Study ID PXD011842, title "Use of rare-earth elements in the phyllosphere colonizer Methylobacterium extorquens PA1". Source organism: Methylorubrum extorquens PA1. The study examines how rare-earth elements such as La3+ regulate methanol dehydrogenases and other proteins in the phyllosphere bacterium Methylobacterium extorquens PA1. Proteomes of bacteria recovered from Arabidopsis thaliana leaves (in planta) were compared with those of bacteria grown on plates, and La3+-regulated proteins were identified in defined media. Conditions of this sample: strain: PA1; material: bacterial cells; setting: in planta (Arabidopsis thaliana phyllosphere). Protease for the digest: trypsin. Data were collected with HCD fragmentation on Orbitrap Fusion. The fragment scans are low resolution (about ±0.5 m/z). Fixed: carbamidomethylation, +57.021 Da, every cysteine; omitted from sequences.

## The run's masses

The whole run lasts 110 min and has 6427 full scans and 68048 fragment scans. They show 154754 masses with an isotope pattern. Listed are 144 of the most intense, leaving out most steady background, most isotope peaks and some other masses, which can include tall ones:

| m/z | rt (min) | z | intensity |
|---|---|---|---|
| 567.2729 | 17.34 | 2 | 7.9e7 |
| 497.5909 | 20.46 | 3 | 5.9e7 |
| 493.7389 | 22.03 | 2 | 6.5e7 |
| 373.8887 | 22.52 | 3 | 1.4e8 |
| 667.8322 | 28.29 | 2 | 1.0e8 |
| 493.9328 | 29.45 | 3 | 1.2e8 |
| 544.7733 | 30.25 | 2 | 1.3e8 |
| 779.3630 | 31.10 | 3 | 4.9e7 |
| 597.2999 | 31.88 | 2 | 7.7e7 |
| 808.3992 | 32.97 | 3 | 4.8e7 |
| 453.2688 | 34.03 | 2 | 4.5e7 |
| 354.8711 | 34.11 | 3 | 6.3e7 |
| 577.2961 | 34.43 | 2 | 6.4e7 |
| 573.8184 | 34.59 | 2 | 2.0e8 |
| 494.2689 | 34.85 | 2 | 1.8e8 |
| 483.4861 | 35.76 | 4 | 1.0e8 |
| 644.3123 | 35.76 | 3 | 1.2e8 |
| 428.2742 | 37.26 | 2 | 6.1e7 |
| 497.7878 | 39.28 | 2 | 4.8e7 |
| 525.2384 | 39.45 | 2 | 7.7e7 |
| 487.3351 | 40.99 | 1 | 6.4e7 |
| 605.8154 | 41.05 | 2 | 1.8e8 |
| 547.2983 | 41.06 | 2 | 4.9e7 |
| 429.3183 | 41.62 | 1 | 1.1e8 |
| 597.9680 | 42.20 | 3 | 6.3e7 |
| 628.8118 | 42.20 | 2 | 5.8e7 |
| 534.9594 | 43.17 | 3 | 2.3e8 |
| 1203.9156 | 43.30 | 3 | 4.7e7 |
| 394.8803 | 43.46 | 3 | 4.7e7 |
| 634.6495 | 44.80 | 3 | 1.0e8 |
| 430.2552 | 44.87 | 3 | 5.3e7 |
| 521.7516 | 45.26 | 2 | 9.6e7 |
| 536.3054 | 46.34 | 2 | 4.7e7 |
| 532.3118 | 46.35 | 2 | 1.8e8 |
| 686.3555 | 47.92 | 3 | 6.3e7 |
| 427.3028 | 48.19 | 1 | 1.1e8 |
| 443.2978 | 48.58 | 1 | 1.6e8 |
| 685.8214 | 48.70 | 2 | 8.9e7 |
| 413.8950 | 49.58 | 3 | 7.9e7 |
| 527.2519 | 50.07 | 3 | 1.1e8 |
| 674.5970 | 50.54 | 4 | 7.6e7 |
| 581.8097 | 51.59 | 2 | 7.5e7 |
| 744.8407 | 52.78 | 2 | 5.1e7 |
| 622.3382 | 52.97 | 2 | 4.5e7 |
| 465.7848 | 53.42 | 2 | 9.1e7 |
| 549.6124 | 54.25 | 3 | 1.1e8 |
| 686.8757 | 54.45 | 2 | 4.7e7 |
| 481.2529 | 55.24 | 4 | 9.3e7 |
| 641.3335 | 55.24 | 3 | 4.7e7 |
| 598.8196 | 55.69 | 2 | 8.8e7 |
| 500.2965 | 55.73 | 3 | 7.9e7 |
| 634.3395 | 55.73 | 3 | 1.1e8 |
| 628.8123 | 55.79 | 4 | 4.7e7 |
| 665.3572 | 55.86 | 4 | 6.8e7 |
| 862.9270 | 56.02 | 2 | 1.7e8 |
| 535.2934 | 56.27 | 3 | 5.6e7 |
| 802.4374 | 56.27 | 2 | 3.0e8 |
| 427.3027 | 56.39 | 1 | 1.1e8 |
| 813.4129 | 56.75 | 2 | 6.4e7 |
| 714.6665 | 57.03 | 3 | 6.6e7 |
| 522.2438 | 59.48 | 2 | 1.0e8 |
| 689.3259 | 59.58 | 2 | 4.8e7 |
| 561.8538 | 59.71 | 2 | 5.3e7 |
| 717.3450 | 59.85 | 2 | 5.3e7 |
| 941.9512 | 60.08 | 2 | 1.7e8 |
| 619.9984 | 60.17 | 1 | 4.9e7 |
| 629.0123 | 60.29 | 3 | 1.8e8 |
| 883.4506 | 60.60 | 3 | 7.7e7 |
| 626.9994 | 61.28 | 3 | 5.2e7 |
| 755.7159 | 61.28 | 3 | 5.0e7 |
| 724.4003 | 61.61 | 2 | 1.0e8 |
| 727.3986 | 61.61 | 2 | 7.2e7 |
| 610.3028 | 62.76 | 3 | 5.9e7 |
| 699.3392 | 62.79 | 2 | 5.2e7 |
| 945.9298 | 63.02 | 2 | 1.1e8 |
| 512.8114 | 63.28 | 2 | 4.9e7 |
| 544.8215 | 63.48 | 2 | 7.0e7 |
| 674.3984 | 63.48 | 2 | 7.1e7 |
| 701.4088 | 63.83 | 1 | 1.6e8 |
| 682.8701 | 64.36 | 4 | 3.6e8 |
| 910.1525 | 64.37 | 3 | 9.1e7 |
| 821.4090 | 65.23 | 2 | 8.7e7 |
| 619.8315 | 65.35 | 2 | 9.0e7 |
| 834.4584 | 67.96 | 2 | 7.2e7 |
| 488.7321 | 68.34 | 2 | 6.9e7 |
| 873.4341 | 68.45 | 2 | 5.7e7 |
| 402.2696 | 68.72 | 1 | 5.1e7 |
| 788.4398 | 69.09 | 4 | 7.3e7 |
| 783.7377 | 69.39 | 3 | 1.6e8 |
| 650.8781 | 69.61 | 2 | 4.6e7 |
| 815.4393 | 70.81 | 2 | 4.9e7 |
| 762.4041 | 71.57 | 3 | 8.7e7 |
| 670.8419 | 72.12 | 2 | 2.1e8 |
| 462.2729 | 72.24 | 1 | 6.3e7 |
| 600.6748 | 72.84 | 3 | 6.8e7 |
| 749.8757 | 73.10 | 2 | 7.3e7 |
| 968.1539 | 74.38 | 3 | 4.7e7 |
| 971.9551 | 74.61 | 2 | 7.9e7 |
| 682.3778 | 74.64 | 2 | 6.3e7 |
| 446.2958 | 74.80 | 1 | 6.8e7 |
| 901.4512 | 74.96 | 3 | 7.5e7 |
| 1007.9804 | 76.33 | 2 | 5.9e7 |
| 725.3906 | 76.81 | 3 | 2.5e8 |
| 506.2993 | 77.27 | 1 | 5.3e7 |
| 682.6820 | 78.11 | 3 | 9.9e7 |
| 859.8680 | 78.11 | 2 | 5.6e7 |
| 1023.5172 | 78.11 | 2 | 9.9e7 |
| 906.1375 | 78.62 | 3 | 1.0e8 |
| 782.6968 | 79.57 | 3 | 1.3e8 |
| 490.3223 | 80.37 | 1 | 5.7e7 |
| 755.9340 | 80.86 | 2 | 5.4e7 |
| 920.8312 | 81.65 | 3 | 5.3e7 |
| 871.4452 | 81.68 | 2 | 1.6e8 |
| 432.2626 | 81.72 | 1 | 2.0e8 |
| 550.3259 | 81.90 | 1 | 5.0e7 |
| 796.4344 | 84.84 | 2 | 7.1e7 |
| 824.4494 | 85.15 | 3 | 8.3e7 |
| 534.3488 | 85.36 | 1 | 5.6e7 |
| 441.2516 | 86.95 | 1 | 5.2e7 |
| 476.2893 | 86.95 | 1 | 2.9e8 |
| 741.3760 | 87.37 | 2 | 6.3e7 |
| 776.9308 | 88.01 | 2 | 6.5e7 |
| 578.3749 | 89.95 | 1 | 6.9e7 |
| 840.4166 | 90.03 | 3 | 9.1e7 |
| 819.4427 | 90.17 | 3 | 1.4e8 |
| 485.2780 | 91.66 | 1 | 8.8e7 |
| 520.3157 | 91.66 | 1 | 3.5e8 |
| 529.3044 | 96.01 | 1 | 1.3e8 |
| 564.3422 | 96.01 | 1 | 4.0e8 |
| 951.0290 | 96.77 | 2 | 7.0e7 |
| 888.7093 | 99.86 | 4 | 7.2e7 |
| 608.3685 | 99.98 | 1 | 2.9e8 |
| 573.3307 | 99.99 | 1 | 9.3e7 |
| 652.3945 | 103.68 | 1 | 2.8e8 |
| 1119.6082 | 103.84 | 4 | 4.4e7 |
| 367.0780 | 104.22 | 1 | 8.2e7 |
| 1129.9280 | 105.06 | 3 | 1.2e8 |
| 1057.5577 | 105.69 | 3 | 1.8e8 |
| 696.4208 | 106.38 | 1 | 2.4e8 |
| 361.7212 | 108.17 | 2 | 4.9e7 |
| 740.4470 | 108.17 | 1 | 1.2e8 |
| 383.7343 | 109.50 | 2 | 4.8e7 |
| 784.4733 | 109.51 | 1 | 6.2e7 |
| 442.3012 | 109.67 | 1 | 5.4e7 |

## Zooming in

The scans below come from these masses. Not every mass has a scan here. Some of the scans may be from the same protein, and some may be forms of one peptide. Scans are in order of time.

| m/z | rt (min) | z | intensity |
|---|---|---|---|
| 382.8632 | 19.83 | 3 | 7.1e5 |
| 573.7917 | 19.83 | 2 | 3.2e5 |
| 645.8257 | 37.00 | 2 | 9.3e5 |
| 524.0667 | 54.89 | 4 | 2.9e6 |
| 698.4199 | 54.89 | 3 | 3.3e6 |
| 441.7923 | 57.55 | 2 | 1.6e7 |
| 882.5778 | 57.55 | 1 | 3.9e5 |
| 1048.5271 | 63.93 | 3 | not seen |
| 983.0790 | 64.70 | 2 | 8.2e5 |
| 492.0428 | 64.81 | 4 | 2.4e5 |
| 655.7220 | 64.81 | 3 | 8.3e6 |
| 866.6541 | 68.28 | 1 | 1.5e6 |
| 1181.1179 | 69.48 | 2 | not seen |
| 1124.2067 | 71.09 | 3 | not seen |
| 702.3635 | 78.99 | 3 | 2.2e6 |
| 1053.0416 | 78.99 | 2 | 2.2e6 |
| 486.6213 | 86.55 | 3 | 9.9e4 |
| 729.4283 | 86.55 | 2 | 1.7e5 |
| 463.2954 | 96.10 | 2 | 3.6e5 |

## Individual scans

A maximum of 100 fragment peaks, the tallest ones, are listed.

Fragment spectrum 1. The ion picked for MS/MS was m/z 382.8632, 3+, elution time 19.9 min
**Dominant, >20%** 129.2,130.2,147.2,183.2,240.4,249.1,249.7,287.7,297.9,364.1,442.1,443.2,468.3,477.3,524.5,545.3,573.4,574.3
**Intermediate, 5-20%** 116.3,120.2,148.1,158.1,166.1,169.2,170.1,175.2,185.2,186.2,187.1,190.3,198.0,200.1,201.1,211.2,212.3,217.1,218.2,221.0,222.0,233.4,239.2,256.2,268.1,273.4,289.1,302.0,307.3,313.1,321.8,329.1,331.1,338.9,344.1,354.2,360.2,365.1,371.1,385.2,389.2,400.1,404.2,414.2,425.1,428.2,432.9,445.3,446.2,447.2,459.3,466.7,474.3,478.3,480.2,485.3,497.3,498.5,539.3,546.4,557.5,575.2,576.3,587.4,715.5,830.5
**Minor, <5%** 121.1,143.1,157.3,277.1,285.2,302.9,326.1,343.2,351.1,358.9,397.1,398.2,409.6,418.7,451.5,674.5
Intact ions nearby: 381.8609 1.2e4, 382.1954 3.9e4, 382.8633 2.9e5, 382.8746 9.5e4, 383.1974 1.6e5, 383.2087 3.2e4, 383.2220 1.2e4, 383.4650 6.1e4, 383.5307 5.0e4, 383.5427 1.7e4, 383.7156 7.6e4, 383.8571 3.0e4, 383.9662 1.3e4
Top hit: VREGMPIGCK
Confidence: 0.99
Labelled peaks:
- 147.2: y1
- 239.2: b2-NH3 or y4^2
- 256.2: b2
- 289.1: y2-H2O
- 307.3: y2
- 364.1: y3
- 365.1: y3 13C
- 385.2: b3
- 425.1: b4-NH3
- 442.1: b4
- 477.3: y4
- 478.3: y4 13C
- 524.5: y9^2
- 573.4: b5
- 574.3: y5
- 575.2: y5 13C

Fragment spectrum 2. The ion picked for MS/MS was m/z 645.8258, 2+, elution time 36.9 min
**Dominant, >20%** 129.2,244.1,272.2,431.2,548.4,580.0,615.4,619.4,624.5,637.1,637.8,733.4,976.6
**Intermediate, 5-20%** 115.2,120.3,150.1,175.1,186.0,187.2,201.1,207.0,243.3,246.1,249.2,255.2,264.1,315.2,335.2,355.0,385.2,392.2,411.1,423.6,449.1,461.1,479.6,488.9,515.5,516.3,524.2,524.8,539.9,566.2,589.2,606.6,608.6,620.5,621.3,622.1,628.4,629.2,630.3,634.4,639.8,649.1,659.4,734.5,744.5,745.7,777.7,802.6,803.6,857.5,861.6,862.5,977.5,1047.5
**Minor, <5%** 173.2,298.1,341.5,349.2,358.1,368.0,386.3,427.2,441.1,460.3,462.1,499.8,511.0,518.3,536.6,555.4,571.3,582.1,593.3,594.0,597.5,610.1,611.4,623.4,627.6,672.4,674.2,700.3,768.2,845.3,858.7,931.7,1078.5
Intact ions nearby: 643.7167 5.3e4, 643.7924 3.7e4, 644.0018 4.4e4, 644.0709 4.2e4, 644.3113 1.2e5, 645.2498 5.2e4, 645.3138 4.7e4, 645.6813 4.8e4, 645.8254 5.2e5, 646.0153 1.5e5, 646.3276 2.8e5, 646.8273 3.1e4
Top hit: [Carbamyl]-AEADKNAYIPR
Confidence: 0.85
Labelled peaks:
- 115.2: b1
- 175.1: y1
- 244.1: b2
- 255.2: y2-NH3
- 272.2: y2
- 315.2: b3
- 385.2: y3
- 386.3: y3 13C
- 431.2: y7^2
- 488.9: y8^2
- 548.4: y4
- 589.2: y10^2
- 619.4: y5
- 620.5: y5 13C
- 637.1: p-H2O^2
- 672.4: b6
- 733.4: y6
- 734.5: y6 13C
- 861.6: y7
- 862.5: y7 13C
- 976.6: y8
- 977.5: y8 13C
- 1047.5: y9

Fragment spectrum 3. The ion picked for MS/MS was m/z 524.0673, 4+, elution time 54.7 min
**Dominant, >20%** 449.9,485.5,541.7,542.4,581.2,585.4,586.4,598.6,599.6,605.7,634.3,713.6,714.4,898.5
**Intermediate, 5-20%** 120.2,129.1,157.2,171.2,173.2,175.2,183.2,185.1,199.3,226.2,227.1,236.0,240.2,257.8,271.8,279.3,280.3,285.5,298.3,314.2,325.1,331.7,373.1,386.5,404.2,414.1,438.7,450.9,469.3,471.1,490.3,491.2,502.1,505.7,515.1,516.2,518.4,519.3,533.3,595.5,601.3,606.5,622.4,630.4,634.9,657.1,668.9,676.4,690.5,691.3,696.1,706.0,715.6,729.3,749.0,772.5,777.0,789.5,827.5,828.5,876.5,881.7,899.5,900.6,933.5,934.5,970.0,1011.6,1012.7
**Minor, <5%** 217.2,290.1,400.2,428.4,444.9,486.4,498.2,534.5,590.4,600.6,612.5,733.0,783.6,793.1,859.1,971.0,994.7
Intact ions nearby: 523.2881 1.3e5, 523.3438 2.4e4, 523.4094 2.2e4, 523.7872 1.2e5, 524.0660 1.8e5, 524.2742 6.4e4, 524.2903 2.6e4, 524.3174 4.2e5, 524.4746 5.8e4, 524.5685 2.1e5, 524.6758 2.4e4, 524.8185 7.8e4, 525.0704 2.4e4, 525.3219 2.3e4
Top hit: KATVAAGDLALIAGQKPVITR
Confidence: 0.99
Labelled peaks:
- 157.2: y1-H2O
- 175.2: y1
- 183.2: b2-NH3
- 271.8: b6^2
- 400.2: b4
- 449.9: b10^2
- 485.5: y9^2
- 541.7: y10^2 or y16^3
- 585.4: y5
- 598.6: y11^2 or b13^2
- 634.3: y12^2
- 690.5: y13^2
- 713.6: y6
- 714.4: b8
- 715.6: b8 13C
- 827.5: b9
- 828.5: b9 13C
- 898.5: y8 or b10
- 1011.6: b11

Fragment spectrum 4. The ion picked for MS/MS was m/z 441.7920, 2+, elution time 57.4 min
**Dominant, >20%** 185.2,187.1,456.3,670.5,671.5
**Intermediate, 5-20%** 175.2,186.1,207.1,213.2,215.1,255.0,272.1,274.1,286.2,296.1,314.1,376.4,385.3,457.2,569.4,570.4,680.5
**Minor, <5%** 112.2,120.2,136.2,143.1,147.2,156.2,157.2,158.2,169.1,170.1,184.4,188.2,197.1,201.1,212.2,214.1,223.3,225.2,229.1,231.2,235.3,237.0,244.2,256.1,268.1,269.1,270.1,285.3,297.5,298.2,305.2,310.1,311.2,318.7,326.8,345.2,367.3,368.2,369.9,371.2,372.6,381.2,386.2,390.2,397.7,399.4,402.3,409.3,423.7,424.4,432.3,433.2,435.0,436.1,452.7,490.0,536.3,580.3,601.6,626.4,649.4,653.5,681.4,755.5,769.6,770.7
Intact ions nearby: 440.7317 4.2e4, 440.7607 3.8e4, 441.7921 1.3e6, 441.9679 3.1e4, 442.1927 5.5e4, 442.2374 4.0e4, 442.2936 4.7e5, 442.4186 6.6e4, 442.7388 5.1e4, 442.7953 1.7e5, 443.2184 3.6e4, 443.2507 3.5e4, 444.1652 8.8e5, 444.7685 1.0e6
Top hit: LVTIALPR
Confidence: 0.99
Labelled peaks:
- 175.2: y1
- 185.2: a2
- 213.2: b2
- 255.0: y2-NH3
- 272.1: y2
- 286.2: a3
- 296.1: b3-H2O
- 314.1: b3
- 368.2: y3-NH3
- 376.4: y7-H2O^2
- 385.3: y3
- 386.2: y3 13C
- 409.3: b4-H2O
- 456.3: y4
- 457.2: y4 13C
- 569.4: y5
- 570.4: y5 13C
- 670.5: y6
- 671.5: y6 13C
- 680.5: a7
- 769.6: y7
- 770.7: y7 13C

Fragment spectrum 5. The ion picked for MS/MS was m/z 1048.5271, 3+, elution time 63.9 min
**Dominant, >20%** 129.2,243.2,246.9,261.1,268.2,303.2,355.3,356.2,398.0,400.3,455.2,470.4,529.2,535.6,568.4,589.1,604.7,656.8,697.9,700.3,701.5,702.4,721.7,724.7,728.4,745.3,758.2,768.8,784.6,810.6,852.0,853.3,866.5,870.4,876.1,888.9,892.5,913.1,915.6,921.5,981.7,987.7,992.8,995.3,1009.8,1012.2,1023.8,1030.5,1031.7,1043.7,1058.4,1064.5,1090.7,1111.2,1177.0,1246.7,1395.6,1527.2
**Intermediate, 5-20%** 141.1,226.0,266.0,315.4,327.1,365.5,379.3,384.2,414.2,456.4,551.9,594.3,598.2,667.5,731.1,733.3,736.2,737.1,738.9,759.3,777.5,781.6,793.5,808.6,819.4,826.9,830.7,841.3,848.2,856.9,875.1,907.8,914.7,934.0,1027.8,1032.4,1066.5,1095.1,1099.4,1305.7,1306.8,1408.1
Top hit: unassigned

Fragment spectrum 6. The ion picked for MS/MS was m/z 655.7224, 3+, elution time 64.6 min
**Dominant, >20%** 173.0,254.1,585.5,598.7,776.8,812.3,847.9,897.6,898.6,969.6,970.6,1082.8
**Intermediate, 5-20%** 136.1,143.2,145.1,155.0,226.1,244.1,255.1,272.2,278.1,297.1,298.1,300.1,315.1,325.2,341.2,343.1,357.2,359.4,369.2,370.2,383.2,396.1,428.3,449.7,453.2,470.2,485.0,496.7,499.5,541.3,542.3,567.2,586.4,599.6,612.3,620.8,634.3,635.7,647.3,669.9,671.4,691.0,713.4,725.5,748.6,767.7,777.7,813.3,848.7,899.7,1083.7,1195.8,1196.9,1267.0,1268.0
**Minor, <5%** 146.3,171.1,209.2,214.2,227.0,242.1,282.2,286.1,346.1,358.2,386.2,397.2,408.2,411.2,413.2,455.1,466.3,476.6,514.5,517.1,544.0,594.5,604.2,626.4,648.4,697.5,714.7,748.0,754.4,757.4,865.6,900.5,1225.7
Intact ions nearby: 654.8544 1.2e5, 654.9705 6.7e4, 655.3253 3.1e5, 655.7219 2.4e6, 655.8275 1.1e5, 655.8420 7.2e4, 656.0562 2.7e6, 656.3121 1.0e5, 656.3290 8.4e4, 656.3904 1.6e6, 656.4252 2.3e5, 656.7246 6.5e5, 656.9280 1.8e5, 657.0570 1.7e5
Against scan 3, this peptide measures about 128.09 Da lighter. Shared peaks include scan 3's y5, y6 and y12^2. Moved by the same mass: that scan's b4 to 272.2 (b3 here).
Top hit: ATVAAGDLALIAGQKPVITR
Confidence: 0.99
Labelled peaks:
- 145.1: a2
- 173.0: b2
- 244.1: a3
- 254.1: b3-H2O
- 272.2: b3
- 325.2: b4-H2O
- 343.1: b4
- 542.3: y10^2
- 585.5: y5
- 598.7: y11^2 or y18^3
- 634.3: y12^2
- 713.4: y6
- 748.0: y14^2
- 776.8: y15^2
- 812.3: y16^2
- 847.9: y17^2
- 898.6: y8
- 899.7: y8 13C
- 969.6: y9
- 970.6: y9 13C
- 1082.8: y10
- 1083.7: y10 13C
- 1195.8: y11
- 1196.9: y11 13C
- 1267.0: y12
- 1268.0: y12 13C

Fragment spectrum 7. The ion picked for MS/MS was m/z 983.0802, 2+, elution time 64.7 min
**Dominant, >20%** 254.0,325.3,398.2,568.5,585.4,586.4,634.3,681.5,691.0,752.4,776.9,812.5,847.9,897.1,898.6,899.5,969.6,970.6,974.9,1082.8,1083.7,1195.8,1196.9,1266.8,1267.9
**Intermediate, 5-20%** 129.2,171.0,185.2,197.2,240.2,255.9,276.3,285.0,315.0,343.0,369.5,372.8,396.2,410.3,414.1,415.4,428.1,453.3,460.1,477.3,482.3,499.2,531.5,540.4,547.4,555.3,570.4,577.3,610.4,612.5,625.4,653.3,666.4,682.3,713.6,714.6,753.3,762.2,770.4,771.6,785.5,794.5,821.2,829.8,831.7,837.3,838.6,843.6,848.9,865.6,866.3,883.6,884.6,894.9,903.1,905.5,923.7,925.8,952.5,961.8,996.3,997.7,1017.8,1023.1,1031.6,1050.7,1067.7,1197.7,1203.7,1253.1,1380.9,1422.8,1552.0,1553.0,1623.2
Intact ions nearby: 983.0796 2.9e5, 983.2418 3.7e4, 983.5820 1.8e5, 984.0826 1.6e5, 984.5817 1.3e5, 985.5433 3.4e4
The same neutral mass as scan 6, at another charge and at about the same time. The peaks in common include scan 6's y6, y8, y9, y10, y11, y12, y12^2 and y17^2.
Top hit: ATVAAGDLALIAGQKPVITR
Confidence: 0.99
Labelled peaks:
- 276.3: y2
- 325.3: b4-H2O
- 396.2: b5-H2O
- 453.3: b6-H2O
- 585.4: y5
- 586.4: b7
- 634.3: y12^2
- 681.5: b8-H2O
- 682.3: b8-H2O 13C
- 713.6: y6
- 752.4: b9-H2O
- 753.3: b9-H2O 13C
- 770.4: b9
- 847.9: y17^2
- 865.6: b10-H2O
- 883.6: b10
- 884.6: b10 13C
- 897.1: y18^2
- 898.6: y8
- 899.5: y8 13C
- 969.6: y9
- 1067.7: b12
- 1082.8: y10
- 1195.8: y11
- 1266.8: y12
- 1380.9: b15
- 1552.0: y15
- 1623.2: y16

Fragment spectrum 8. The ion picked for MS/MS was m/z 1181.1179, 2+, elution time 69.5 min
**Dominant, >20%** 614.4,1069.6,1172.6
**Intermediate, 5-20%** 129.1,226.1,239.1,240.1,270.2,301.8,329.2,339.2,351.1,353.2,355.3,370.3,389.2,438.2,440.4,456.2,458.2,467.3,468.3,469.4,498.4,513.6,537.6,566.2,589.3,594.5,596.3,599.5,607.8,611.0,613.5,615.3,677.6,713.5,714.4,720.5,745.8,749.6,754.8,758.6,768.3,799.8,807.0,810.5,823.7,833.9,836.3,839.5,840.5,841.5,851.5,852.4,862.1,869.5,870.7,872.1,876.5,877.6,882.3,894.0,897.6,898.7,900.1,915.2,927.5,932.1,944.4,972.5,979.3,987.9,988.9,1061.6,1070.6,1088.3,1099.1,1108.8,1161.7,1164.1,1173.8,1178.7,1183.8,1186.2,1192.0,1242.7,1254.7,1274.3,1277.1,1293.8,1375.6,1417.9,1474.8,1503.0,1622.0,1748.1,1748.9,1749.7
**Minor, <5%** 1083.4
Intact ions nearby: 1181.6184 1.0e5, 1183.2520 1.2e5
Top hit: QKLIEQFGYANPMQVPQIEK
Confidence: 0.99
Labelled peaks:
- 129.1: y1-H2O
- 239.1: b2-H2O
- 240.1: b2-NH3
- 370.3: b3
- 389.2: y3
- 594.5: b5-H2O
- 614.4: y5
- 615.3: y5 13C
- 713.5: y6
- 841.5: y7
- 869.5: b7-H2O
- 927.5: b8-NH3
- 972.5: y8
- 1069.6: y9
- 1070.6: y9 13C
- 1161.7: b10-NH3
- 1178.7: b10
- 1183.8: y10
- 1254.7: y11
- 1417.9: y12
- 1474.8: y13
- 1622.0: y14
- 1748.1: b15

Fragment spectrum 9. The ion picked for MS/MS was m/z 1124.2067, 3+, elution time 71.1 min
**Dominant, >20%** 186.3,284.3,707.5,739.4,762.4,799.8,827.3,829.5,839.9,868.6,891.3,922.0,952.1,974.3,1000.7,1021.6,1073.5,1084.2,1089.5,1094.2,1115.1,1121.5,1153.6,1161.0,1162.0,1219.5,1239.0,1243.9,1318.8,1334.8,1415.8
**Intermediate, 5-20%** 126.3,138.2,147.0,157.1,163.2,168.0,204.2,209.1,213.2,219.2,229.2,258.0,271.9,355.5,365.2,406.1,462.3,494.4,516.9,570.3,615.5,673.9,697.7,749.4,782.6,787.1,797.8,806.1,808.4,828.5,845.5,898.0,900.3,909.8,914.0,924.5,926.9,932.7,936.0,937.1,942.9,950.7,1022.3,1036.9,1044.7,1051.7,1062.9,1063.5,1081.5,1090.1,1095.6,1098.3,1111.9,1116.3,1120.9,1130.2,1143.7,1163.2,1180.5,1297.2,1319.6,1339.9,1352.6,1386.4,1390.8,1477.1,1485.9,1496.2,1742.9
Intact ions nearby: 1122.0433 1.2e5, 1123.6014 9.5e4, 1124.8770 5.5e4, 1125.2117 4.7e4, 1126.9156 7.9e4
Top hit: unidentified

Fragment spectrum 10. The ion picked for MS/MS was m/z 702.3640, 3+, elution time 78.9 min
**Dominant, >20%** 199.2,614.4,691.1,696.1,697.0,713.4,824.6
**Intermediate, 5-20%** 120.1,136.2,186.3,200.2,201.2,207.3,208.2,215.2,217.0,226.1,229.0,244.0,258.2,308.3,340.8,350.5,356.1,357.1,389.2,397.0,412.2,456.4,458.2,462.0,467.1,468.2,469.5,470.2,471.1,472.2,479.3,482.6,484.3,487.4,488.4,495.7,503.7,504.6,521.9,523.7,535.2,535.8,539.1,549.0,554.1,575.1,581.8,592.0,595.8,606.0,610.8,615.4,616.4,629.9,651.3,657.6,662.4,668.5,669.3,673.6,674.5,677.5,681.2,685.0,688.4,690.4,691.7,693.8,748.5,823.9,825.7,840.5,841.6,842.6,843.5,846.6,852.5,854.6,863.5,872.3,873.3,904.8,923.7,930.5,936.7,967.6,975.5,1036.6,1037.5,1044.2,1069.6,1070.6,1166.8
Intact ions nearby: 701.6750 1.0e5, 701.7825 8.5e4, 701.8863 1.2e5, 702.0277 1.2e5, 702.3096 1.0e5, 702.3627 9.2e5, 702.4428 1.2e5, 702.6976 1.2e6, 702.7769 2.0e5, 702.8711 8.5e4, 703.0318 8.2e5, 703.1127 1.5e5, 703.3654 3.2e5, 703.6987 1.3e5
Relative to scan 8, the neutral mass is about 256.15 Da lighter. Shared peaks include that scan's y3, y5, y6, y7 and y9.
Top hit: LIEQFGYANPMQVPQIEK
Confidence: 0.99
Labelled peaks:
- 120.1: immonium F
- 136.2: immonium Y
- 199.2: a2
- 258.2: y2-H2O
- 389.2: y3
- 484.3: b4
- 535.2: y9^2
- 614.4: y5
- 615.4: y5 13C
- 688.4: b6
- 697.0: b12^2
- 713.4: y6
- 841.6: y7
- 1036.6: b9
- 1069.6: y9
- 1070.6: y9 13C

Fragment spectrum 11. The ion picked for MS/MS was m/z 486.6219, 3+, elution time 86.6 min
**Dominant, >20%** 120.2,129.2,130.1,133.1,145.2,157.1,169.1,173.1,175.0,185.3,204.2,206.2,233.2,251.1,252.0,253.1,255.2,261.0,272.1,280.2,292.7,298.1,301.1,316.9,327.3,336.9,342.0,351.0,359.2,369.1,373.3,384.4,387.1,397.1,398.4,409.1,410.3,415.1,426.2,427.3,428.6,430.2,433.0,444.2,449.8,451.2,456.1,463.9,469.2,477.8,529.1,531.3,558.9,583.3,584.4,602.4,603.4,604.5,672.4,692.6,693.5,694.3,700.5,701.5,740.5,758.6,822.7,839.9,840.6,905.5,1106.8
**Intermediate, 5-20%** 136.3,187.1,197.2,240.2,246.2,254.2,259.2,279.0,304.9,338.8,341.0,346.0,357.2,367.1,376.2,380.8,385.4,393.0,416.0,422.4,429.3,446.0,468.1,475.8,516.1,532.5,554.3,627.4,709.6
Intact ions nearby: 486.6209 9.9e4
Top hit: GVPVTVFGVATALAR
Confidence: 0.99
Labelled peaks:
- 120.2: immonium F
- 129.2: a2
- 157.1: b2
- 175.0: y1
- 246.2: y2
- 351.0: b7^2 or y7^2
- 359.2: y3
- 428.6: b9^2
- 430.2: y4
- 531.3: y5
- 532.5: y5 13C
- 602.4: y6
- 603.4: y6 13C
- 700.5: b7
- 758.6: y8
- 905.5: y9

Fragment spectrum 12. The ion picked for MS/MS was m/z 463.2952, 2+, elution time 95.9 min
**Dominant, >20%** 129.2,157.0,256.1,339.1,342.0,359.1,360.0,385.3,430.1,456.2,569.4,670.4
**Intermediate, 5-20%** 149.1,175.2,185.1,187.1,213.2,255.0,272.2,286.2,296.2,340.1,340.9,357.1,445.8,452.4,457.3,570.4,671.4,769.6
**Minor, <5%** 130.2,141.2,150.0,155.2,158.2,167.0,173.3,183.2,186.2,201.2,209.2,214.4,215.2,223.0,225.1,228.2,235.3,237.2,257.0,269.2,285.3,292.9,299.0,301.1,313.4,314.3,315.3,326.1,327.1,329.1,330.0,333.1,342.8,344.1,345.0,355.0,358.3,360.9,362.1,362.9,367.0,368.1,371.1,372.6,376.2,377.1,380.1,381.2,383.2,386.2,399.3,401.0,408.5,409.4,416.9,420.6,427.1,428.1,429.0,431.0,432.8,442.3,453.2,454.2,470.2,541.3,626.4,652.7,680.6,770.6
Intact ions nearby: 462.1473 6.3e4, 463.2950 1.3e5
Compared with scan 4, this peptide measures about 43.01 Da heavier. Shared peaks include scan 4's y1, y2, y3, y4, y5, y6 and y7. Moved by the same mass: scan 4's b2 to 256.1, b3 to 357.1.
Top hit: [Carbamyl]-LVTIALPR
Confidence: 0.85
Labelled peaks:
- 129.2: a1
- 157.0: b1
- 175.2: y1
- 228.2: a2
- 255.0: y2-NH3
- 256.1: b2
- 272.2: y2
- 329.1: a3
- 339.1: b3-H2O
- 357.1: b3
- 358.3: b3 13C
- 385.3: y3
- 386.2: y3 13C
- 452.4: b4-H2O
- 453.2: b4-H2O 13C
- 456.2: y4
- 457.3: y4 13C
- 470.2: b4
- 569.4: y5
- 570.4: y5 13C
- 670.4: y6
- 671.4: y6 13C
- 769.6: y7
- 770.6: y7 13C

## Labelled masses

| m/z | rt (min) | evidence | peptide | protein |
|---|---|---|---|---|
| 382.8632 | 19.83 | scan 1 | VREGMPIGCK | rplE |
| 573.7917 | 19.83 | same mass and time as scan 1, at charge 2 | VREGMPIGCK | rplE |
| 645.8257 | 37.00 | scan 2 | [Carbamyl]-AEADKNAYIPR | rplE |
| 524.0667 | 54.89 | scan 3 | KATVAAGDLALIAGQKPVITR | rplE |
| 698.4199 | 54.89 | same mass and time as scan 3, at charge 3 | KATVAAGDLALIAGQKPVITR | rplE |
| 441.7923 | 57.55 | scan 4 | LVTIALPR | rplE |
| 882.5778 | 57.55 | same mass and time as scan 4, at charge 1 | LVTIALPR | rplE |
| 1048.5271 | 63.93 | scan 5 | unlabelled | - |
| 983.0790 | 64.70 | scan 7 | ATVAAGDLALIAGQKPVITR | rplE |
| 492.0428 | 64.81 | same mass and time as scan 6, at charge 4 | ATVAAGDLALIAGQKPVITR | rplE |
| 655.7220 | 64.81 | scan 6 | ATVAAGDLALIAGQKPVITR | rplE |
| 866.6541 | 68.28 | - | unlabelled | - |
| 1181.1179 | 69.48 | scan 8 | QKLIEQFGYANPMQVPQIEK | rplE |
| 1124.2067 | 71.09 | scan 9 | unlabelled | - |
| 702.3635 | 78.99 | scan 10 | LIEQFGYANPMQVPQIEK | rplE |
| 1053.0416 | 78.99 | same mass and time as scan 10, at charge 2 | LIEQFGYANPMQVPQIEK | rplE |
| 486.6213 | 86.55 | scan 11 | GVPVTVFGVATALAR | puuE |
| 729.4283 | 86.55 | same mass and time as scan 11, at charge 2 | GVPVTVFGVATALAR | puuE |
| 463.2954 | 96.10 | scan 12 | [Carbamyl]-LVTIALPR | rplE |

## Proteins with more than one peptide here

- Scans 1, 2, 3, 4, 6, 7, 8, 10 and 12: 7 peptides of Large ribosomal subunit protein uL5 (rplE, A0A1S1P4W9, Methylorubrum extorquens). These scans cover residues 2-12, 23-42, 58-78, 88-97 and 112-119 of its 188 residues.